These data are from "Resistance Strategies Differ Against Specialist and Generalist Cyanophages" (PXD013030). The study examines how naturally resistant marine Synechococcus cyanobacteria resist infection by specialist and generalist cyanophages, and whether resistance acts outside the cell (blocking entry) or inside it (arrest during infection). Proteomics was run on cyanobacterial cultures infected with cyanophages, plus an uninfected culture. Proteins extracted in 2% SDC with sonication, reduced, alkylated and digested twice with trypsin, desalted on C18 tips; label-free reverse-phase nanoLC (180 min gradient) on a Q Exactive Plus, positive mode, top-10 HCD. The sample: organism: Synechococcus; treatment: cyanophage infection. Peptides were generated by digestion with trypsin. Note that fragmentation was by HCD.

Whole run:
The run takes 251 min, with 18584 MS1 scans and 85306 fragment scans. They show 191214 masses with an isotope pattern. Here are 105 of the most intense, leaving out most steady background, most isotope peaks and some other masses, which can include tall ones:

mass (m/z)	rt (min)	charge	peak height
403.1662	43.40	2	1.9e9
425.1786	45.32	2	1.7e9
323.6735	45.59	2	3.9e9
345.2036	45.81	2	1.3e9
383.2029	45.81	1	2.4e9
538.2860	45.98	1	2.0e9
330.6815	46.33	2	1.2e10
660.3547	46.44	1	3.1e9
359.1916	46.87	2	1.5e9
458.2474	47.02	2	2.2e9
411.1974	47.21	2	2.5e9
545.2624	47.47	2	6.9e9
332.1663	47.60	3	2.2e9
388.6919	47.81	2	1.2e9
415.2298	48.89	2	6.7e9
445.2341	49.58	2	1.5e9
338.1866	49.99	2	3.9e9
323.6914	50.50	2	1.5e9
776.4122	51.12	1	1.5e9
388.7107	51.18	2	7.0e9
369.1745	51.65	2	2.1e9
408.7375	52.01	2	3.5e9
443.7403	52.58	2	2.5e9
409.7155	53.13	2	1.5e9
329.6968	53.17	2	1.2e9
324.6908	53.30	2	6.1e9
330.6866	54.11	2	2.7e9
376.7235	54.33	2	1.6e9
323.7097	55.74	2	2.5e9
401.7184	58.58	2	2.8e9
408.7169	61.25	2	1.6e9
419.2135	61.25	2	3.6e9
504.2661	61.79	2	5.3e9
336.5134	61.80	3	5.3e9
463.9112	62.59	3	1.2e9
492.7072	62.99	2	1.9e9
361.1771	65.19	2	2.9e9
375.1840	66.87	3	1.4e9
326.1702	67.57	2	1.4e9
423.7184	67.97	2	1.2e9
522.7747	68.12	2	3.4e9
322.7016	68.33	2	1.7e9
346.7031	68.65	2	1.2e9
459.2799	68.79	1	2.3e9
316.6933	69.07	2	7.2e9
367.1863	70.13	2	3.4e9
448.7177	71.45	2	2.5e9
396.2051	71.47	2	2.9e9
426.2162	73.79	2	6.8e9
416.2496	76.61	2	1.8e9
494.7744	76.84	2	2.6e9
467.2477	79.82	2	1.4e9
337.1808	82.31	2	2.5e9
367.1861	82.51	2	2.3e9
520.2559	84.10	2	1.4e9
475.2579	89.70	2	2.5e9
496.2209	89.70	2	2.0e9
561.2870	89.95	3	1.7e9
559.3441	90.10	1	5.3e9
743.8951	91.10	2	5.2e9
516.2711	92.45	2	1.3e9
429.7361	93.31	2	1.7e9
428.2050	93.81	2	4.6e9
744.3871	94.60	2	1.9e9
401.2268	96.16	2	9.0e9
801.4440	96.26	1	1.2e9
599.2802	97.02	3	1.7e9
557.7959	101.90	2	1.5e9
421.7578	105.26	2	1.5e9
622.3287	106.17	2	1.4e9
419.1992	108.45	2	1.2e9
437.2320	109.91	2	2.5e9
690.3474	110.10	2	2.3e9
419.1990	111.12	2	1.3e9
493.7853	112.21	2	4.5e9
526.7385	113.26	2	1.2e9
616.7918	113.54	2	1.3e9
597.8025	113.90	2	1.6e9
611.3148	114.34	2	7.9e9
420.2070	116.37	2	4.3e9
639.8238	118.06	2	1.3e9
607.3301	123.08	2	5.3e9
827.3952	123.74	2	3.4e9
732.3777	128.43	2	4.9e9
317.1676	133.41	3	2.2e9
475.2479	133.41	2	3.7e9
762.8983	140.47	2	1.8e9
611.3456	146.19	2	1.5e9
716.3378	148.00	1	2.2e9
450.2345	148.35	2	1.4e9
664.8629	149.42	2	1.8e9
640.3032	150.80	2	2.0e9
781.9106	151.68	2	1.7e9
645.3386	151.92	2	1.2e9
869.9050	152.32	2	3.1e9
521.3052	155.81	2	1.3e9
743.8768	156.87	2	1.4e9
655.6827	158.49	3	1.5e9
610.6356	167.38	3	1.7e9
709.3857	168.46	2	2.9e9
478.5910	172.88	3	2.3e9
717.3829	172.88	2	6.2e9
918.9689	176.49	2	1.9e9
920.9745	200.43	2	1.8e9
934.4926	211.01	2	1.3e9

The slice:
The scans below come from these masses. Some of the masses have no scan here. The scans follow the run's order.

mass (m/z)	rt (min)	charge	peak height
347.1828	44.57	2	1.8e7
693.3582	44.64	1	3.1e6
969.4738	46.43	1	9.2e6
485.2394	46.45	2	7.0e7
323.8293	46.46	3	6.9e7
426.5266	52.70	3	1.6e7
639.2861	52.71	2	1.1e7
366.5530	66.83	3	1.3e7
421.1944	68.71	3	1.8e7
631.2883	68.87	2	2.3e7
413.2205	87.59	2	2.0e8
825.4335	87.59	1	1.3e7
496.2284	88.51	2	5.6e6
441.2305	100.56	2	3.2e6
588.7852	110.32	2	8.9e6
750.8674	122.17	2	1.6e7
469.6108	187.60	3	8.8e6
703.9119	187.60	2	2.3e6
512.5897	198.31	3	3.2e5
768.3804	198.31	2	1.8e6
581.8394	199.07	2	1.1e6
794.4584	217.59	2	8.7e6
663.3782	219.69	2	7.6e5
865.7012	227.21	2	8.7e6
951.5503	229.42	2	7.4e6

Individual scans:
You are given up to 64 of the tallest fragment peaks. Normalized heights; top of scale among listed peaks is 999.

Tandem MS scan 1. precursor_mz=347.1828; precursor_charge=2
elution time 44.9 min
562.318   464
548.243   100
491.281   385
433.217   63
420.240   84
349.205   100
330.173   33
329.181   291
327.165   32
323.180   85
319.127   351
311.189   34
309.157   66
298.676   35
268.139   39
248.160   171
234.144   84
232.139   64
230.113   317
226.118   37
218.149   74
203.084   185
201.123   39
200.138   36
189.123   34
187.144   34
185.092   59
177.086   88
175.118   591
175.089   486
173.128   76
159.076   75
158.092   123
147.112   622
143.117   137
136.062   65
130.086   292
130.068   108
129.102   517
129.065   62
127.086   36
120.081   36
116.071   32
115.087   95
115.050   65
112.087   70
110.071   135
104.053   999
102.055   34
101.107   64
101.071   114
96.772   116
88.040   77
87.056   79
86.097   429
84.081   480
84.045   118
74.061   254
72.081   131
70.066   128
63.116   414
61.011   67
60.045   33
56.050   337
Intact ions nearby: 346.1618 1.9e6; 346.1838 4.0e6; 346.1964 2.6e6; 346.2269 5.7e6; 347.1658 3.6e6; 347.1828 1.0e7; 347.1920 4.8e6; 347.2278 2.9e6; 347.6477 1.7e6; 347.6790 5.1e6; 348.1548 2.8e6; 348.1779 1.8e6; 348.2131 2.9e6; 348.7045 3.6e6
Proposed peptide: MAAATTK (almost certain)
Identified fragments: immonium M (104.053), y1 (147.112), y1-H2O (129.102), a2 (175.089), immonium K-NH3 (84.081), y6 (562.318), y5 (491.281), y1-NH3 (130.086), immonium T (74.061), b2 (203.084), y2 (248.160), y3 (349.205), y4 (420.240), immonium K (101.107)

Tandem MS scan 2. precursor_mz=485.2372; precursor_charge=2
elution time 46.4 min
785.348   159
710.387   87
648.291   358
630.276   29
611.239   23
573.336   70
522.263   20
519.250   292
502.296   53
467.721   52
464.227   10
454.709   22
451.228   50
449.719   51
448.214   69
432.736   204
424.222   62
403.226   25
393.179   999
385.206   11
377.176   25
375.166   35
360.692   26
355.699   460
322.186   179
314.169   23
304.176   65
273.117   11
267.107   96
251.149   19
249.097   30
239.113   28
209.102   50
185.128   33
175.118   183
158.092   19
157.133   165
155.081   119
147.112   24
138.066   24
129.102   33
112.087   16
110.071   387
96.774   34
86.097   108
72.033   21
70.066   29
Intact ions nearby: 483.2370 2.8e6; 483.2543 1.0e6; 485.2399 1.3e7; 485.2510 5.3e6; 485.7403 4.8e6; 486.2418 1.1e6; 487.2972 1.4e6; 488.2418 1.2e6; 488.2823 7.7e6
Proposed peptide: AIHEAASDR (highly likely)
Identified fragments: y7^2 (393.179), immonium H (110.071), y6 (648.291), y5 (519.250), y1 (175.118), b3 (322.186), a2 (157.133), y7 (785.348), immonium L/I (86.097), HE internal (267.107), y4 (448.214), b3-H2O (304.176), y8^2 (449.719), b4 (451.228), b2 (185.128), HE-H2O internal (249.097), y6-H2O (630.276), HE-CO internal (239.113), y3 (377.176), b5 (522.263), y1-NH3 (158.092), IH internal (251.149), immonium R-NH3 (112.087), y2-NH3 (273.117)

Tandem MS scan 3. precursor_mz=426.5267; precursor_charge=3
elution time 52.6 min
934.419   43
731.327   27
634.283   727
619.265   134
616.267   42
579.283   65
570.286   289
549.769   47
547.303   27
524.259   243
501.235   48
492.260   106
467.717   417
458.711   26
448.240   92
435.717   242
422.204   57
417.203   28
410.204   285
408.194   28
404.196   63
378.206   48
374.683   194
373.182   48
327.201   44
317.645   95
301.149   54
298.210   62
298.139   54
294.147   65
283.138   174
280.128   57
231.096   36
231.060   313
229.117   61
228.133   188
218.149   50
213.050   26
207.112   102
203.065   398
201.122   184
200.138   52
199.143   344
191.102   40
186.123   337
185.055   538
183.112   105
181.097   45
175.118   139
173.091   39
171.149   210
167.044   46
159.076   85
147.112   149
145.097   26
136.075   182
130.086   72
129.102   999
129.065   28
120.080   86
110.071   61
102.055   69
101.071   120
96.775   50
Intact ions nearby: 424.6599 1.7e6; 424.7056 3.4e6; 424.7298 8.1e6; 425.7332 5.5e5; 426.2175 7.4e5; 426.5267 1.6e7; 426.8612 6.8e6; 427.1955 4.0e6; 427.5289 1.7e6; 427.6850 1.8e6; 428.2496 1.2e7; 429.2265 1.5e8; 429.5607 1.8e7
Proposed peptide: DDLDGKPDQM[Oxidation]K (almost certain)
Identified fragments: y1-H2O (129.102), y5 (634.283), y8^2 (467.717), a2 (203.065), b2 (231.060), y5-CH4SO (570.286), y7^2 (410.204), y9^2 (524.259), y8-CH4SO^2 (435.717), y1 (147.112), immonium Q (101.071), y9-CH4SO^2 (492.260), y5^2 (317.645), y1-NH3 (130.086), y2 (294.147), y3-H2O (404.196), y3 (422.204), DGK internal (301.149), y7-CH4SO^2 (378.206), y6-NH3^2 (373.182), y8 (934.419), y5-H2O (616.267), y8-H2O^2 (458.711), b2-H2O (213.050)

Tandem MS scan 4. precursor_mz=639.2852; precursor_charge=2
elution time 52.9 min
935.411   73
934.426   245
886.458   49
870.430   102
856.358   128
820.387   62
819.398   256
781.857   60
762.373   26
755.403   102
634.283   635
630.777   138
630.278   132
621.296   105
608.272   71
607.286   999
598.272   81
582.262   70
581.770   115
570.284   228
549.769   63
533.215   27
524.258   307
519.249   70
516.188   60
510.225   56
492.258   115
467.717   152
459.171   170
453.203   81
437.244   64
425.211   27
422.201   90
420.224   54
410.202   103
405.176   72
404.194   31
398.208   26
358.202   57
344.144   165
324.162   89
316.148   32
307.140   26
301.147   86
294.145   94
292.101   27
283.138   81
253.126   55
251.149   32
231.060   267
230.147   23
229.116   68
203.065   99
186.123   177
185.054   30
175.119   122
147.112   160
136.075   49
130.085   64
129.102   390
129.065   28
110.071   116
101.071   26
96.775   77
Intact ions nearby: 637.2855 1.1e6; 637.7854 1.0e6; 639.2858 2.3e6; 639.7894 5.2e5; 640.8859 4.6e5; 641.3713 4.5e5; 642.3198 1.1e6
The same neutral mass as scan 3, in a different charge state and at about the same time. Recurring here: that scan's y1, y2, y3, y5, y7^2, y8, y8^2 and y9^2.
Proposed peptide: DDLDGKPDQM[Oxidation]K (almost certain)
Identified fragments: p-CH4SO^2 (607.286), y5 (634.283), y1-H2O (129.102), y9^2 (524.258), b2 (231.060), y7 (819.398), y8 (934.426), y5-CH4SO (570.284), GK internal (186.123), b4 (459.171), b3 (344.144), y1 (147.112), y8^2 (467.717), p-NH3^2 (630.777), p-H2O^2 (630.278), b8 (856.358), y10^2 (581.770), y9-CH4SO^2 (492.258), y7^2 (410.202), y7-CH4SO (755.403), y8-CH4SO (870.430), a2 (203.065), y2 (294.145), y3 (422.201), DGK internal (301.147), y3-NH3 (405.176), DL internal (229.116), y1-NH3 (130.085), y10-CH4SO^2 (549.769), b5 (516.188), a3 (316.148), y3-H2O (404.194), y6 (762.373), immonium Q (101.071), y2-CH4SO (230.147)

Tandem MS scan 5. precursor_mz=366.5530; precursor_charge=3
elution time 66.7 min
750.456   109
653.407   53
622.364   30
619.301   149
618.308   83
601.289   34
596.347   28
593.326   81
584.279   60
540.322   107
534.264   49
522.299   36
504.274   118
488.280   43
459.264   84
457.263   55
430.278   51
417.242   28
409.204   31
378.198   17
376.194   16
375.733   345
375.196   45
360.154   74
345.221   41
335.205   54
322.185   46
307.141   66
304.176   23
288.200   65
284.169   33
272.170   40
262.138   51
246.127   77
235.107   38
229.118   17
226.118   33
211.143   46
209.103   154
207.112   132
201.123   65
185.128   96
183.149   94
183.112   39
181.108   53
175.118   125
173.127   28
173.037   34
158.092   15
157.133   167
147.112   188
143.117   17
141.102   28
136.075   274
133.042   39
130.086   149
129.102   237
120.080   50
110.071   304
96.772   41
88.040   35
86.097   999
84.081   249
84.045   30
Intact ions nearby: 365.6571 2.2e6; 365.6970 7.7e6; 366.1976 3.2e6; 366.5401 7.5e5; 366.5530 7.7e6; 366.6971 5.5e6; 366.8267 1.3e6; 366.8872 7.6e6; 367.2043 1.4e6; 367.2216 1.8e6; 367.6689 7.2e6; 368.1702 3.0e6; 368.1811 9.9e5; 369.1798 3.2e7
Proposed peptide: LAYPIAK[Carbamidomethyl]HK (more likely than not)
Identified fragments: immonium L/I (86.097), y6^2 (375.733), immonium H (110.071), immonium Y (136.075), immonium K-NH3 (84.081), y1-H2O (129.102), y1 (147.112), a2 (157.133), y1-NH3 (130.086), AY-CO internal (207.112), y6 (750.456), y4 (540.322), b2 (185.128), PI-CO internal (183.149), y7^2 (457.263), y5 (653.407), PI internal (211.143), AY internal (235.107), y2 (284.169)

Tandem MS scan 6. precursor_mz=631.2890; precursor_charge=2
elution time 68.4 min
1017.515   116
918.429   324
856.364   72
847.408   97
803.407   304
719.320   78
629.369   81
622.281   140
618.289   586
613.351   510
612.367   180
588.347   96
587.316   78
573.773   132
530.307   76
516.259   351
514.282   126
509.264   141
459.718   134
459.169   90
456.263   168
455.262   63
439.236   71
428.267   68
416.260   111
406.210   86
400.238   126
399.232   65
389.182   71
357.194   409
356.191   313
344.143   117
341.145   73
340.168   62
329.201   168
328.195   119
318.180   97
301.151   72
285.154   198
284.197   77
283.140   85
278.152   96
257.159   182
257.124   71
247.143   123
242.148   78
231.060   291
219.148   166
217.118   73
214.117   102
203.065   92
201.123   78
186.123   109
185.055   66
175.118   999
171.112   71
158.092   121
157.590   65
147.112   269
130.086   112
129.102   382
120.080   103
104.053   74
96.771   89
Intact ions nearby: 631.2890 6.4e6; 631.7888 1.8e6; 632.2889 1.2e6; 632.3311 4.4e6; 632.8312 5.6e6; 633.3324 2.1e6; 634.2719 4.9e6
Relative to scan 4, this peptide measures about 15.99 Da lighter. Recurring here: that scan's b2, b3, b4, b8 and y1. Moved by the same mass: scan 4's y2 to 278.152, y3 to 406.210, y5 to 618.289, y7 to 803.407, y8 to 918.429.
Proposed peptide: DDLDGKPDQMK (almost certain)
Identified fragments: y5 (618.289), y1-H2O (129.102), y9^2 (516.259), y8 (918.429), y7 (803.407), b2 (231.060), y1 (147.112), p-H2O^2 (622.281), y8^2 (459.718), y10^2 (573.773), b3 (344.143), y1-NH3 (130.086), y2 (278.152), a2 (203.065), b4 (459.169), y3 (406.210), immonium M (104.053), PDQ internal (341.145), DGK internal (301.151), b8 (856.364), y3-NH3 (389.182)

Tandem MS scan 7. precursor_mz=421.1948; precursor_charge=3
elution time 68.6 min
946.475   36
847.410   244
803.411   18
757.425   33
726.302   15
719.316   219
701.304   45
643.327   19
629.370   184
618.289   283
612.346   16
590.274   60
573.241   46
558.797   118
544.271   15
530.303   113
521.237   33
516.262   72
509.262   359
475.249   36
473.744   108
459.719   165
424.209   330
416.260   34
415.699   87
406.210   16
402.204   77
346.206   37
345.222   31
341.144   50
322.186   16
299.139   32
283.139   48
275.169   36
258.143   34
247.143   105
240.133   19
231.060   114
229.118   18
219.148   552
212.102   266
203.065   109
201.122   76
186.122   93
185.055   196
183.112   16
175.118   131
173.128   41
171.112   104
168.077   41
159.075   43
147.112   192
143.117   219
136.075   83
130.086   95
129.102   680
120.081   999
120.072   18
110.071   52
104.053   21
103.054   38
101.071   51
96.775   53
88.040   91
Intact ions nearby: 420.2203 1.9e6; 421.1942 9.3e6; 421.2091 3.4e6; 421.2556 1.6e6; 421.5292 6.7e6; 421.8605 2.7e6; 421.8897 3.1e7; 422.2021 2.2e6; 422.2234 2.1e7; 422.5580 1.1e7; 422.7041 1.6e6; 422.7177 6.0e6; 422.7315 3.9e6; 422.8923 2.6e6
The same neutral mass as scan 6, at another charge and at about the same time. Recurring here: that scan's b2, y1, y3, y5, y7, y8^2 and y9^2.
Proposed peptide: DDLDGKPDQMK (almost certain)
Identified fragments: y1-H2O (129.102), y5 (618.289), y1 (147.112), y8^2 (459.719), b2 (231.060), a2 (203.065), y1-NH3 (130.086), a1 (88.040), y7^2 (402.204), y9^2 (516.262), immonium Q (101.071), y4 (521.237), immonium M (104.053), y7 (803.411), y3 (406.210)

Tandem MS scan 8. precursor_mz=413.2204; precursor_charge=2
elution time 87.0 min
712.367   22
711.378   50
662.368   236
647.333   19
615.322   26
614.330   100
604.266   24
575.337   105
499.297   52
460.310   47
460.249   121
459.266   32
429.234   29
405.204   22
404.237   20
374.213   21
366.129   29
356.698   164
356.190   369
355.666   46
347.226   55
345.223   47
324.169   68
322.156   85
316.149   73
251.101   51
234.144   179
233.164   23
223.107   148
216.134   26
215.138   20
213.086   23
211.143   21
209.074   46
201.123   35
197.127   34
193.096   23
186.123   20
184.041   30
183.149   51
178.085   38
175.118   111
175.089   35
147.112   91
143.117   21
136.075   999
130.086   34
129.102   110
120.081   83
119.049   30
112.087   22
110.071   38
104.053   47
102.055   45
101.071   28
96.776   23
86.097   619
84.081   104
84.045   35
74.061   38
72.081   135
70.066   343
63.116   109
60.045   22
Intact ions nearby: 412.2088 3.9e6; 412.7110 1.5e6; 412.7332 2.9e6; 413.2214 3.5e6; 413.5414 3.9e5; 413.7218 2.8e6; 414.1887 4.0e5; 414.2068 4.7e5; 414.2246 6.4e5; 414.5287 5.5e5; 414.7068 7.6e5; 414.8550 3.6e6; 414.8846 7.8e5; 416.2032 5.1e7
Proposed peptide: YSDLISK (almost certain)
Identified fragments: immonium Y (136.075), immonium L/I (86.097), y6 (662.368), y2 (234.144), a2 (223.107), y1-H2O (129.102), y5 (575.337), immonium K-NH3 (84.081), y1 (147.112), SDL internal (316.149), y3 (347.226), b2 (251.101), y4 (460.310), IS internal (201.123), y1-NH3 (130.086), b3 (366.129), SDLI internal (429.234), y2-H2O (216.134), immonium S (60.045)

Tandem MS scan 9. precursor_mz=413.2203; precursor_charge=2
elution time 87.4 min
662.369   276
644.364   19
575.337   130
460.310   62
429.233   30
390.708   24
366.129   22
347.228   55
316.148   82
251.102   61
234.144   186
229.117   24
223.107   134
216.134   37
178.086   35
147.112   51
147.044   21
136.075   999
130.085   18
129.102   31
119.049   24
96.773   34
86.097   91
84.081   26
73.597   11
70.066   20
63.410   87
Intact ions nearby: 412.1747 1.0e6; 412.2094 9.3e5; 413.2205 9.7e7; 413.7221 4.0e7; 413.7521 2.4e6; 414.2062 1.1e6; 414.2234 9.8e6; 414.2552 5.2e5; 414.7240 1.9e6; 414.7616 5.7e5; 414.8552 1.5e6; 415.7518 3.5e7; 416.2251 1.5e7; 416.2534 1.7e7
The same precursor as scan 8 and at about the same time. Shared peaks include scan 8's b2, b3, y1, y2, y3, y4, y5 and y6.
Proposed peptide: YSDLISK (almost certain)
Identified fragments: immonium Y (136.075), y6 (662.369), y2 (234.144), a2 (223.107), y5 (575.337), immonium L/I (86.097), SDL internal (316.148), y4 (460.310), b2 (251.102), y3 (347.228), y1 (147.112), y2-H2O (216.134), y1-H2O (129.102), SDLI internal (429.233), immonium K-NH3 (84.081), DL internal (229.117), b3 (366.129), y6-H2O (644.364), y1-NH3 (130.085)

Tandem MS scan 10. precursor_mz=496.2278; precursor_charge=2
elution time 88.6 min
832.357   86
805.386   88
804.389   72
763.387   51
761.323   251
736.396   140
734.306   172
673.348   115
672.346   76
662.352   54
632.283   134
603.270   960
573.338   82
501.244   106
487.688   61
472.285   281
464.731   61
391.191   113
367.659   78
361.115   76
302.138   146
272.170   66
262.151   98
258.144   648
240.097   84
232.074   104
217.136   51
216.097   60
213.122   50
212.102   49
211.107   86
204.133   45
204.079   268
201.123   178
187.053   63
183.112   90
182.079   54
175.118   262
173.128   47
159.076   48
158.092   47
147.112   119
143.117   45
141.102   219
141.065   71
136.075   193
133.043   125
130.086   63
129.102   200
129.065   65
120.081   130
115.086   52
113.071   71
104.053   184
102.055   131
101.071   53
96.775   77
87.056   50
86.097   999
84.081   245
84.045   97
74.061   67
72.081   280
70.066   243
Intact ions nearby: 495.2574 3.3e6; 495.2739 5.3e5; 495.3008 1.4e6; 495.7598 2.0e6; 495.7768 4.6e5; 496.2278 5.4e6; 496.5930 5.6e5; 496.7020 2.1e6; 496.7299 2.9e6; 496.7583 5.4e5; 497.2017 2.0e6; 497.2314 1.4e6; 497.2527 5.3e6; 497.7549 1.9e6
Proposed peptide: SGLMPDESR (almost certain)
Identified fragments: immonium L/I (86.097), y5 (603.270), b3 (258.144), y1 (175.118), immonium P (70.066), immonium M (104.053), y6 (734.306), y5^2 (302.138), immonium E (102.055), y3 (391.191), y2 (262.151), immonium E-H2O (84.045), y6^2 (367.659), y1-NH3 (158.092)

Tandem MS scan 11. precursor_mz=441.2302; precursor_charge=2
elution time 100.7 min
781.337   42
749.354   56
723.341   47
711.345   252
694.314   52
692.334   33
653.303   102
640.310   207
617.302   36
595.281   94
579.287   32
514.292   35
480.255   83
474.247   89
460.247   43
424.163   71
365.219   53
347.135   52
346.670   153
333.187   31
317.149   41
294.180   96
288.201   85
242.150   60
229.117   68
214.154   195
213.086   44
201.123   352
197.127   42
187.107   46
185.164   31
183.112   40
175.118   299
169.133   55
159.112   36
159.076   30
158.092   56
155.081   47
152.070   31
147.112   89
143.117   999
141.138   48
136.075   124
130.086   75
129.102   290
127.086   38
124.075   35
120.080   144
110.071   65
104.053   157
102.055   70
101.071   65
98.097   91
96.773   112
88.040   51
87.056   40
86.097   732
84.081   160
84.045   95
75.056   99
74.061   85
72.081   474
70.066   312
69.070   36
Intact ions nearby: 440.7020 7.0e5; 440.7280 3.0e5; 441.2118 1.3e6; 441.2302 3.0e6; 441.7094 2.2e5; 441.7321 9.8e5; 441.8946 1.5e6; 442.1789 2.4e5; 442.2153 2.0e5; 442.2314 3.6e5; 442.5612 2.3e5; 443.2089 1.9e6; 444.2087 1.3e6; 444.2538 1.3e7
Proposed peptide: [Carbamidomethyl]-IAGSMAFK (more likely than not)
Identified fragments: a1 (143.117), immonium L/I (86.097), y1-H2O (129.102), y7 (711.345), y6 (640.310), a2 (214.154), immonium K-NH3 (84.081), immonium M (104.053), immonium F (120.080), y2 (294.180), y1 (147.112), y1-NH3 (130.086), b2 (242.150), y3 (365.219), y7-NH3 (694.314), AGSM internal (347.135)

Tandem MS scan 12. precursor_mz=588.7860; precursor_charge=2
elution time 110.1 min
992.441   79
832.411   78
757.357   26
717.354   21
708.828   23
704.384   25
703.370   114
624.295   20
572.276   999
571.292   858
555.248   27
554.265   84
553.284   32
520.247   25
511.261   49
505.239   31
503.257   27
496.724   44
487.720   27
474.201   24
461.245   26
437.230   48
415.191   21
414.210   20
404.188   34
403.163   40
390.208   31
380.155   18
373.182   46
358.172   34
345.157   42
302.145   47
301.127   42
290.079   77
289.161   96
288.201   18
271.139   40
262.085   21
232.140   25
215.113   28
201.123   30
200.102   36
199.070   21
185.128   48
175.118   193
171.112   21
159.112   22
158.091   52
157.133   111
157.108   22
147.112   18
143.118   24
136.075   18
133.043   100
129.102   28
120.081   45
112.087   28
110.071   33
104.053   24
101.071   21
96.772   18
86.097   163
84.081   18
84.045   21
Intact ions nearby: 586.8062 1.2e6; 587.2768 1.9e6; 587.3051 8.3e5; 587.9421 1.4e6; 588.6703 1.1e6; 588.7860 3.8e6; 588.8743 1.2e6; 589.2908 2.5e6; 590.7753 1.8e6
Proposed peptide: ALC[Carbamidomethyl]ELSVDNR (almost certain)
Identified fragments: y5-H2O (572.276), y1 (175.118), immonium L/I (86.097), y6 (703.370), a2 (157.133), immonium C(cam) (133.043), y2 (289.161), y8 (992.441), y7 (832.411), C[Carbamidomethyl]E internal (290.079), y1-NH3 (158.091), b2 (185.128), y8^2 (496.724), b3 (345.157), LC[Carbamidomethyl]E internal (403.163), y3 (404.188), LS internal (201.123), immonium R-NH3 (112.087), y4 (503.257), y8-H2O^2 (487.720), b4 (474.201), y1-H2O (157.108), C[Carbamidomethyl]E-CO internal (262.085), immonium E-H2O (84.045)

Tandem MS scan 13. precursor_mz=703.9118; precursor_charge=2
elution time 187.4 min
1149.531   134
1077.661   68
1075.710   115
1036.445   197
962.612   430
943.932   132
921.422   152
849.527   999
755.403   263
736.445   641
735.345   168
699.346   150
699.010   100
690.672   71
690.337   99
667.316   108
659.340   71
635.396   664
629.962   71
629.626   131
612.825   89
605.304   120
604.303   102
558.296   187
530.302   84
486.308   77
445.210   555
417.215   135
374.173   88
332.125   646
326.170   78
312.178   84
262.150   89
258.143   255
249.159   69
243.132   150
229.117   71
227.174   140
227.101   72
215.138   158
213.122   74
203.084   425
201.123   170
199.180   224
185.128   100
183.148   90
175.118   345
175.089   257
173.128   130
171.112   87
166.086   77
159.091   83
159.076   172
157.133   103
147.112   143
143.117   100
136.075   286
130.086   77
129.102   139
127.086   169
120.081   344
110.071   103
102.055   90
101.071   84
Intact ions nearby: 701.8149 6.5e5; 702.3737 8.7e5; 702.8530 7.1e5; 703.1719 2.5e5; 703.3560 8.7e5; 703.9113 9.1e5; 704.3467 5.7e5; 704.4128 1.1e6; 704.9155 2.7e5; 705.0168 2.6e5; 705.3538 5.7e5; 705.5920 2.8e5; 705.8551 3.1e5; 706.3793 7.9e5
Proposed peptide: AMELILTPIIHR (almost certain)
Identified fragments: y7 (849.527), y5 (635.396), b3 (332.125), y6 (736.445), b4 (445.210), y8 (962.612), b2 (203.084), y1 (175.118), a2 (175.089), LI-CO internal (199.180), b5 (558.296), LT internal (215.138), EL internal (243.132), LI internal (227.174), a4 (417.215), immonium H (110.071), immonium E (102.055), MEL internal (374.173), y2 (312.178), a5 (530.302)

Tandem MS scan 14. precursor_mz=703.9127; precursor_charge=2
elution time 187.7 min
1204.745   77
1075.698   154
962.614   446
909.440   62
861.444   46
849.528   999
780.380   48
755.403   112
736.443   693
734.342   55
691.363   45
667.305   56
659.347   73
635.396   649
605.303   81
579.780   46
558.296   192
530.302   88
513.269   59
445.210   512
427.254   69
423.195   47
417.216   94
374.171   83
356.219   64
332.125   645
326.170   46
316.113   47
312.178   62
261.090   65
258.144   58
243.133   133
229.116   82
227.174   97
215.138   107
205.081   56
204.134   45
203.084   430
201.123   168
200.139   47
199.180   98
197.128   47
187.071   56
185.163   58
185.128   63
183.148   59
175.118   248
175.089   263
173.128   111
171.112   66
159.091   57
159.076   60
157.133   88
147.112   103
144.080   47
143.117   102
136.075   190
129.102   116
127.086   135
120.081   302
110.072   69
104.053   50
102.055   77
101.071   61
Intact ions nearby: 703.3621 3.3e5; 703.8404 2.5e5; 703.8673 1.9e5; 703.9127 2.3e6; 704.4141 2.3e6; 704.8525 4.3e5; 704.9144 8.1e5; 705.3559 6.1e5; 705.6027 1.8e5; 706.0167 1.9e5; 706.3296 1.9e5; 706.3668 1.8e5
The same precursor as scan 13 and at about the same time. Recurring here: that scan's b4, b5, y1, y2, y5, y6, y7 and y8.
Proposed peptide: AMELILTPIIHR (almost certain)
Identified fragments: y7 (849.528), y6 (736.443), y5 (635.396), b3 (332.125), b4 (445.210), y8 (962.614), b2 (203.084), a2 (175.089), y1 (175.118), b5 (558.296), y9 (1075.698), EL internal (243.133), LT internal (215.138), LI-CO internal (199.180), LI internal (227.174), a4 (417.216), a5 (530.302), MEL internal (374.171), immonium E (102.055), y10 (1204.745), immonium H (110.072), ME internal (261.090), ELI internal (356.219), y2 (312.178), immonium M (104.053), LT-H2O internal (197.128)

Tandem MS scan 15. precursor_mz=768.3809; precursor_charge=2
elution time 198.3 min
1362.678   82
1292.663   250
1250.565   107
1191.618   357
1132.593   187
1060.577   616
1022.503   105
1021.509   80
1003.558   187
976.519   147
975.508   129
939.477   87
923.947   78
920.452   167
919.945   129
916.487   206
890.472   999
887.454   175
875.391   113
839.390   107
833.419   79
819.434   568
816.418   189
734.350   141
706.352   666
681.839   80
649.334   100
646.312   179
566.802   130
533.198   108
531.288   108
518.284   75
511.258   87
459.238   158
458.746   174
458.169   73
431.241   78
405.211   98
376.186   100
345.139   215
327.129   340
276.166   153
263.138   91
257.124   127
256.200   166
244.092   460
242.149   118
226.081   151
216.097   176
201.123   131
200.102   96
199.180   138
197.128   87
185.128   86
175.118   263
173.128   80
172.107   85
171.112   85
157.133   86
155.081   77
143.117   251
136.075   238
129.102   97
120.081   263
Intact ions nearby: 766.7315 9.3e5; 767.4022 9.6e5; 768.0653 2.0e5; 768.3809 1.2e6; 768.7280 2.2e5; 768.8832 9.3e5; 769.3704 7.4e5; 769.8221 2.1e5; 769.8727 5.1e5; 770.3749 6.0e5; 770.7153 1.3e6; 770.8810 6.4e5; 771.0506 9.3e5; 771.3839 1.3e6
Proposed peptide: NETMGIALGMIETR (almost certain)
Identified fragments: y8 (890.472), y6 (706.352), y10 (1060.577), y7 (819.434), b2 (244.092), y11 (1191.618), b3-H2O (327.129), y1 (175.118), GI-CO internal (143.117), y12 (1292.663), b3 (345.139), y9 (1003.558), a2 (216.097), y2 (276.166), b2-H2O (226.081), GIA internal (242.149), b5 (533.198), y5 (649.334), y3 (405.211), IA internal (185.128), IA-CO internal (157.133), GI internal (171.112), b4-H2O (458.169)

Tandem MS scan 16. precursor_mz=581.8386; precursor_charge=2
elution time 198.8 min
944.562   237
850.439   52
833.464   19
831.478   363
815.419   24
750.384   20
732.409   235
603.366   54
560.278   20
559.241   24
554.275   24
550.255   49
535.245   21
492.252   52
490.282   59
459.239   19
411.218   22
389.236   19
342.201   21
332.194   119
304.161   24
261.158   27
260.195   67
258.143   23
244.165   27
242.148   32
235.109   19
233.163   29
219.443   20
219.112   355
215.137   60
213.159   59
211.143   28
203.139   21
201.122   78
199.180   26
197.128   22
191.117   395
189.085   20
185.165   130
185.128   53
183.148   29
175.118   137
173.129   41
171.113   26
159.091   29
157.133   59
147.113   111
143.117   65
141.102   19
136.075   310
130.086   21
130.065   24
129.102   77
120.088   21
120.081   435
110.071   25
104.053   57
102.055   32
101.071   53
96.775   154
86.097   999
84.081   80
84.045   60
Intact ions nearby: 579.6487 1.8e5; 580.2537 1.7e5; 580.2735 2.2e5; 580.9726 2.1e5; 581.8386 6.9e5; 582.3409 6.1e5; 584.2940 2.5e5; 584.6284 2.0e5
Proposed peptide: AFIVELTELK (almost certain)
Identified fragments: immonium L/I (86.097), immonium F (120.081), a2 (191.117), y7 (831.478), b2 (219.112), y8 (944.562), y6 (732.409), IV-CO internal (185.165), b3 (332.194), y1 (147.113), immonium K-NH3 (84.081), y1-H2O (129.102), y2 (260.195), LT internal (215.137), immonium E-H2O (84.045), IV internal (213.159), y4 (490.282), y5 (603.366), immonium E (102.055), FI-CO internal (233.163), FI internal (261.158), LT-H2O internal (197.128), y1-NH3 (130.086), IVE internal (342.201), y3 (389.236)

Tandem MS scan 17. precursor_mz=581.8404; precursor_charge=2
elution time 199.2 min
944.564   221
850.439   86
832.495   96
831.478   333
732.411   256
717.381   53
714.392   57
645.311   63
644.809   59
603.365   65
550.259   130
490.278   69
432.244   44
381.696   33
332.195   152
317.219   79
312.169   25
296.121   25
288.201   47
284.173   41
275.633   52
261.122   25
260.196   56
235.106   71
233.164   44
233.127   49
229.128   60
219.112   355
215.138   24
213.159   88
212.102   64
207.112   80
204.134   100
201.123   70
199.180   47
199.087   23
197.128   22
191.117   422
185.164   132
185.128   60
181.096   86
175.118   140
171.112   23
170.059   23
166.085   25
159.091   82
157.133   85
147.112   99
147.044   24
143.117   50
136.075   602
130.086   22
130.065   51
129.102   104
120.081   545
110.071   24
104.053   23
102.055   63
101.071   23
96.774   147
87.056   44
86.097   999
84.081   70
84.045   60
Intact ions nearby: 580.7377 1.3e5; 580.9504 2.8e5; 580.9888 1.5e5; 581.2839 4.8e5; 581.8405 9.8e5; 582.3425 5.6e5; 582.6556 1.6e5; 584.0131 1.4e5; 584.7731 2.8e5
Same precursor as scan 16 and at about the same time. The peaks in common include scan 16's b2, b3, y1, y2, y5, y6, y7 and y8.
Proposed peptide: AFIVELTELK (almost certain)
Identified fragments: immonium L/I (86.097), immonium F (120.081), a2 (191.117), b2 (219.112), y7 (831.478), y6 (732.411), y8 (944.564), b3 (332.195), IV-CO internal (185.164), y1-H2O (129.102), y1 (147.112), IV internal (213.159), immonium K-NH3 (84.081), y5 (603.365), immonium E (102.055), immonium E-H2O (84.045), y2 (260.196), LT internal (215.138), y1-NH3 (130.086), LT-H2O internal (197.128)

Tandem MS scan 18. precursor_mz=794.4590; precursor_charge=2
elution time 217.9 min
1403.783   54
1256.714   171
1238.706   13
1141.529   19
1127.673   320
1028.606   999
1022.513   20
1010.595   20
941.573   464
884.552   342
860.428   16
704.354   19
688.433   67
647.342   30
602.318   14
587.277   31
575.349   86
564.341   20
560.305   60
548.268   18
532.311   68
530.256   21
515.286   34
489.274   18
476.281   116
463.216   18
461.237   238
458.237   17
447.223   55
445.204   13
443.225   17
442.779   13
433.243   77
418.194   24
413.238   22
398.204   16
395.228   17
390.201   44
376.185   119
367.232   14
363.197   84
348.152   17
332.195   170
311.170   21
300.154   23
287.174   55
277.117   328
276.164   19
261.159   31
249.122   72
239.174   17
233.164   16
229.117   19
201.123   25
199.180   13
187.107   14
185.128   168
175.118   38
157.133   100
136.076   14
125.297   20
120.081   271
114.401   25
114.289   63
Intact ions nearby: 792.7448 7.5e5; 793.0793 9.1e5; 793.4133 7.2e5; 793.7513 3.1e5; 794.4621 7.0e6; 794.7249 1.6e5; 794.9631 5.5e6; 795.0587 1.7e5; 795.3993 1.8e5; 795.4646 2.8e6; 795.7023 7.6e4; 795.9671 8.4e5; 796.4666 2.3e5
Proposed peptide: ALFEVSGPVLVLSTR (almost certain)
Identified fragments: y10 (1028.606), y9 (941.573), y8 (884.552), FE internal (277.117), y11 (1127.673), immonium F (120.081), b4 (461.237), y12 (1256.714), b3 (332.195), b2 (185.128), FEV internal (376.185), y4 (476.281), a2 (157.133), y5 (575.349), y3 (363.197), a4 (433.243), FE-CO internal (249.122), a5 (532.311), y6 (688.433), b5 (560.305), y13 (1403.783), LFE internal (390.201), y1 (175.118), LF internal (261.159), b6 (647.342), LS internal (201.123), y10-H2O (1010.595), y11^2 (564.341), y2 (276.164), b7 (704.354), EV internal (229.117), FEVS internal (463.216), b4-H2O (443.225), LF-CO internal (233.164), VS internal (187.107), GPVL internal (367.232), y12-H2O (1238.706), y8^2 (442.779)

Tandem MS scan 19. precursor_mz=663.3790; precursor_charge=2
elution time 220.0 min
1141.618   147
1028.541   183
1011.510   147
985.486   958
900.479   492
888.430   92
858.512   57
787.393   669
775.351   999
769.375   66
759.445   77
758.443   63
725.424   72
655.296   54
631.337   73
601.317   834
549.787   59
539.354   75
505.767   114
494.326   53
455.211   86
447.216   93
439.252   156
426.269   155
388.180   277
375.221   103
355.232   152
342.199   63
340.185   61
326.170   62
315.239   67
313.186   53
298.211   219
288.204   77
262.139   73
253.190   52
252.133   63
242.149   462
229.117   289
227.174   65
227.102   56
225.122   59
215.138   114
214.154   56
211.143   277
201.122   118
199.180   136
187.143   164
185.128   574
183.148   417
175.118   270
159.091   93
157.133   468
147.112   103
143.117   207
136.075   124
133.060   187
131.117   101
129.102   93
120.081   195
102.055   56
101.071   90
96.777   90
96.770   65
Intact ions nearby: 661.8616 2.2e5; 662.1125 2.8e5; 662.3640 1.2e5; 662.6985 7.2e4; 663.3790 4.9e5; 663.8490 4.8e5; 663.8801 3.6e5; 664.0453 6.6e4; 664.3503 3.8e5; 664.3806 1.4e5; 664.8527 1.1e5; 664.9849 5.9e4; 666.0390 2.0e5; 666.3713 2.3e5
Proposed peptide: ALLQLWPELDK (almost certain)
Identified fragments: y5 (601.317), y6 (787.393), b2 (185.128), y7 (900.479), a2 (157.133), b3 (298.211), y8 (1028.541), b4 (426.269), LLQ internal (355.232), y9 (1141.618), y8-NH3 (1011.510), y8-H2O^2 (505.767), y1 (147.112), y3 (375.221), immonium W (159.091), y1-H2O (129.102), immonium Q (101.071), PELD internal (455.211), b5 (539.354), y2 (262.139), b6 (725.424), PEL internal (340.185), immonium E (102.055)

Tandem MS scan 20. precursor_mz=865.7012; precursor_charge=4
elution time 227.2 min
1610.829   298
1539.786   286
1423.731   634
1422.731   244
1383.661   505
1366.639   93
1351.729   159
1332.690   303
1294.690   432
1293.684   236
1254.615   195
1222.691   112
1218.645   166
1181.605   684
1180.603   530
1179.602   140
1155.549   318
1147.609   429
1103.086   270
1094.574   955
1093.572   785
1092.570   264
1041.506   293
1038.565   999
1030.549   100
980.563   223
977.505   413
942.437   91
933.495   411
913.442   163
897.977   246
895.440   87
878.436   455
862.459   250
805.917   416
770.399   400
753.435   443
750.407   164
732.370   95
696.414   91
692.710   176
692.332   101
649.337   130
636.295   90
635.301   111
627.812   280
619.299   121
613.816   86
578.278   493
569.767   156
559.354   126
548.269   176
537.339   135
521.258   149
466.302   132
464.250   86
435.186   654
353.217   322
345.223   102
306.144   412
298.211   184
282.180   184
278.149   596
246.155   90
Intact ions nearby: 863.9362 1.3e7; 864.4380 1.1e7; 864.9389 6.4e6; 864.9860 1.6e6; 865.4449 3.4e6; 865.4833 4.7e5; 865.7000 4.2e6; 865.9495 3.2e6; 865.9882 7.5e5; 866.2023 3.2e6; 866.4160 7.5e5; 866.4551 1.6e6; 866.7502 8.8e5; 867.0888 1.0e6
Proposed peptide: VNAGHGLTYQNVEPIAAIAGMEELNIGHTIVAR picked at isotope +1 (almost certain)
Identified fragments: y20^2 (1038.565), y21-NH3^2 (1094.574), b13 (1383.661), b11^2 (578.278), y7 (753.435), y15^2 (805.917), y18^2 (933.495), y14^2 (770.399), PIAA internal (353.217), b11 (1155.549), y15 (1610.829), b10 (1041.506), y14 (1539.786), b12^2 (627.812), y21^2 (1103.086), y16^2 (862.459), y17^2 (897.977), y9 (980.563), b12 (1254.615), PIA internal (282.180), y20^3 (692.710), b9 (913.442), y12 (1351.729), b11-NH3^2 (569.767), b10^2 (521.258), PIAAIA internal (537.339), PIAAI internal (466.302), b7 (649.337), y5 (559.354), b12-NH3^2 (619.299), y11 (1222.691), y3 (345.223), b13^2 (692.332), b8-H2O (732.370), b13-NH3 (1366.639), y6 (696.414), y2 (246.155), b9-H2O (895.440)

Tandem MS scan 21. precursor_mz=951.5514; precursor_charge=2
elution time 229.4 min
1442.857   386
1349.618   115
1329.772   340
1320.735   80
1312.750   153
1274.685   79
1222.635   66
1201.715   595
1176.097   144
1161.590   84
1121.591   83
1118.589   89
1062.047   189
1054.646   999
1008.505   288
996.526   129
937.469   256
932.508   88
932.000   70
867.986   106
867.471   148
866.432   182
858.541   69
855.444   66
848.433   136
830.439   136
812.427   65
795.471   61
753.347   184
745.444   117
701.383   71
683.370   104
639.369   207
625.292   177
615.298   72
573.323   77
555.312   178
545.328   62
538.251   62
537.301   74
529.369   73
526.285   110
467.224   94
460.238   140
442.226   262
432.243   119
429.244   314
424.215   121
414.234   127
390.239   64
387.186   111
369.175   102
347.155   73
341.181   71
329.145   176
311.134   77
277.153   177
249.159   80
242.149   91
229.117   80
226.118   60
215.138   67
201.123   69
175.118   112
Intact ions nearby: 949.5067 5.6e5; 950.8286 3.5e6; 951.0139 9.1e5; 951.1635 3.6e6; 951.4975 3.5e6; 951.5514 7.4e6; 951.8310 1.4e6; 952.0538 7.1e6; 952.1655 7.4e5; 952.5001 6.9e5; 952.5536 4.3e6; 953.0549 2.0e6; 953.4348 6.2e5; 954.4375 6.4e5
Proposed peptide: TGTSILQFPVLSEGVLLK (highly likely)
Identified fragments: y10 (1054.646), y11 (1201.715), y13 (1442.857), y12 (1329.772), b5-H2O (442.226), b6-H2O (555.312), b4-H2O (329.145), y12-NH3 (1312.750), b5 (460.238), b8-H2O (830.439), a5 (432.243), y7 (745.444), LSEG internal (387.186), PVLSE internal (526.285), b7-H2O (683.370), LQ internal (242.149), b6 (573.323), b4 (347.155), y5 (529.369), b7 (701.383), SI internal (201.123), a6 (545.328)

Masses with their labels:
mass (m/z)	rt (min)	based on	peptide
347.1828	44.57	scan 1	MAAATTK
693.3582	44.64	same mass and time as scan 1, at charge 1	MAAATTK
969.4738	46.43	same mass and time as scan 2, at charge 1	AIHEAASDR
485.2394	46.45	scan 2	AIHEAASDR
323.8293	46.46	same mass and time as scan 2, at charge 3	AIHEAASDR
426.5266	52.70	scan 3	DDLDGKPDQM[Oxidation]K
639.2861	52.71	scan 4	DDLDGKPDQM[Oxidation]K
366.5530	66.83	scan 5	LAYPIAK[Carbamidomethyl]HK (uncertain)
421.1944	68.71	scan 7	DDLDGKPDQMK
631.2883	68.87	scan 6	DDLDGKPDQMK
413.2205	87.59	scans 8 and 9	YSDLISK
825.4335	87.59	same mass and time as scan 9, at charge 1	YSDLISK
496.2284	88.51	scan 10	SGLMPDESR
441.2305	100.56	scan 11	[Carbamidomethyl]-IAGSMAFK (uncertain)
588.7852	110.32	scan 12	ALC[Carbamidomethyl]ELSVDNR
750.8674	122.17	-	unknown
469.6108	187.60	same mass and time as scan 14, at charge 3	AMELILTPIIHR
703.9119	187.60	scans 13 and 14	AMELILTPIIHR
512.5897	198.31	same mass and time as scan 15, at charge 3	NETMGIALGMIETR
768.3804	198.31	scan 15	NETMGIALGMIETR
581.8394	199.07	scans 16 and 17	AFIVELTELK
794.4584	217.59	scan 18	ALFEVSGPVLVLSTR
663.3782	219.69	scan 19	ALLQLWPELDK
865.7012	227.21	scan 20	VNAGHGLTYQNVEPIAAIAGMEELNIGHTIVAR picked at isotope +1
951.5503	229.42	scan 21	TGTSILQFPVLSEGVLLK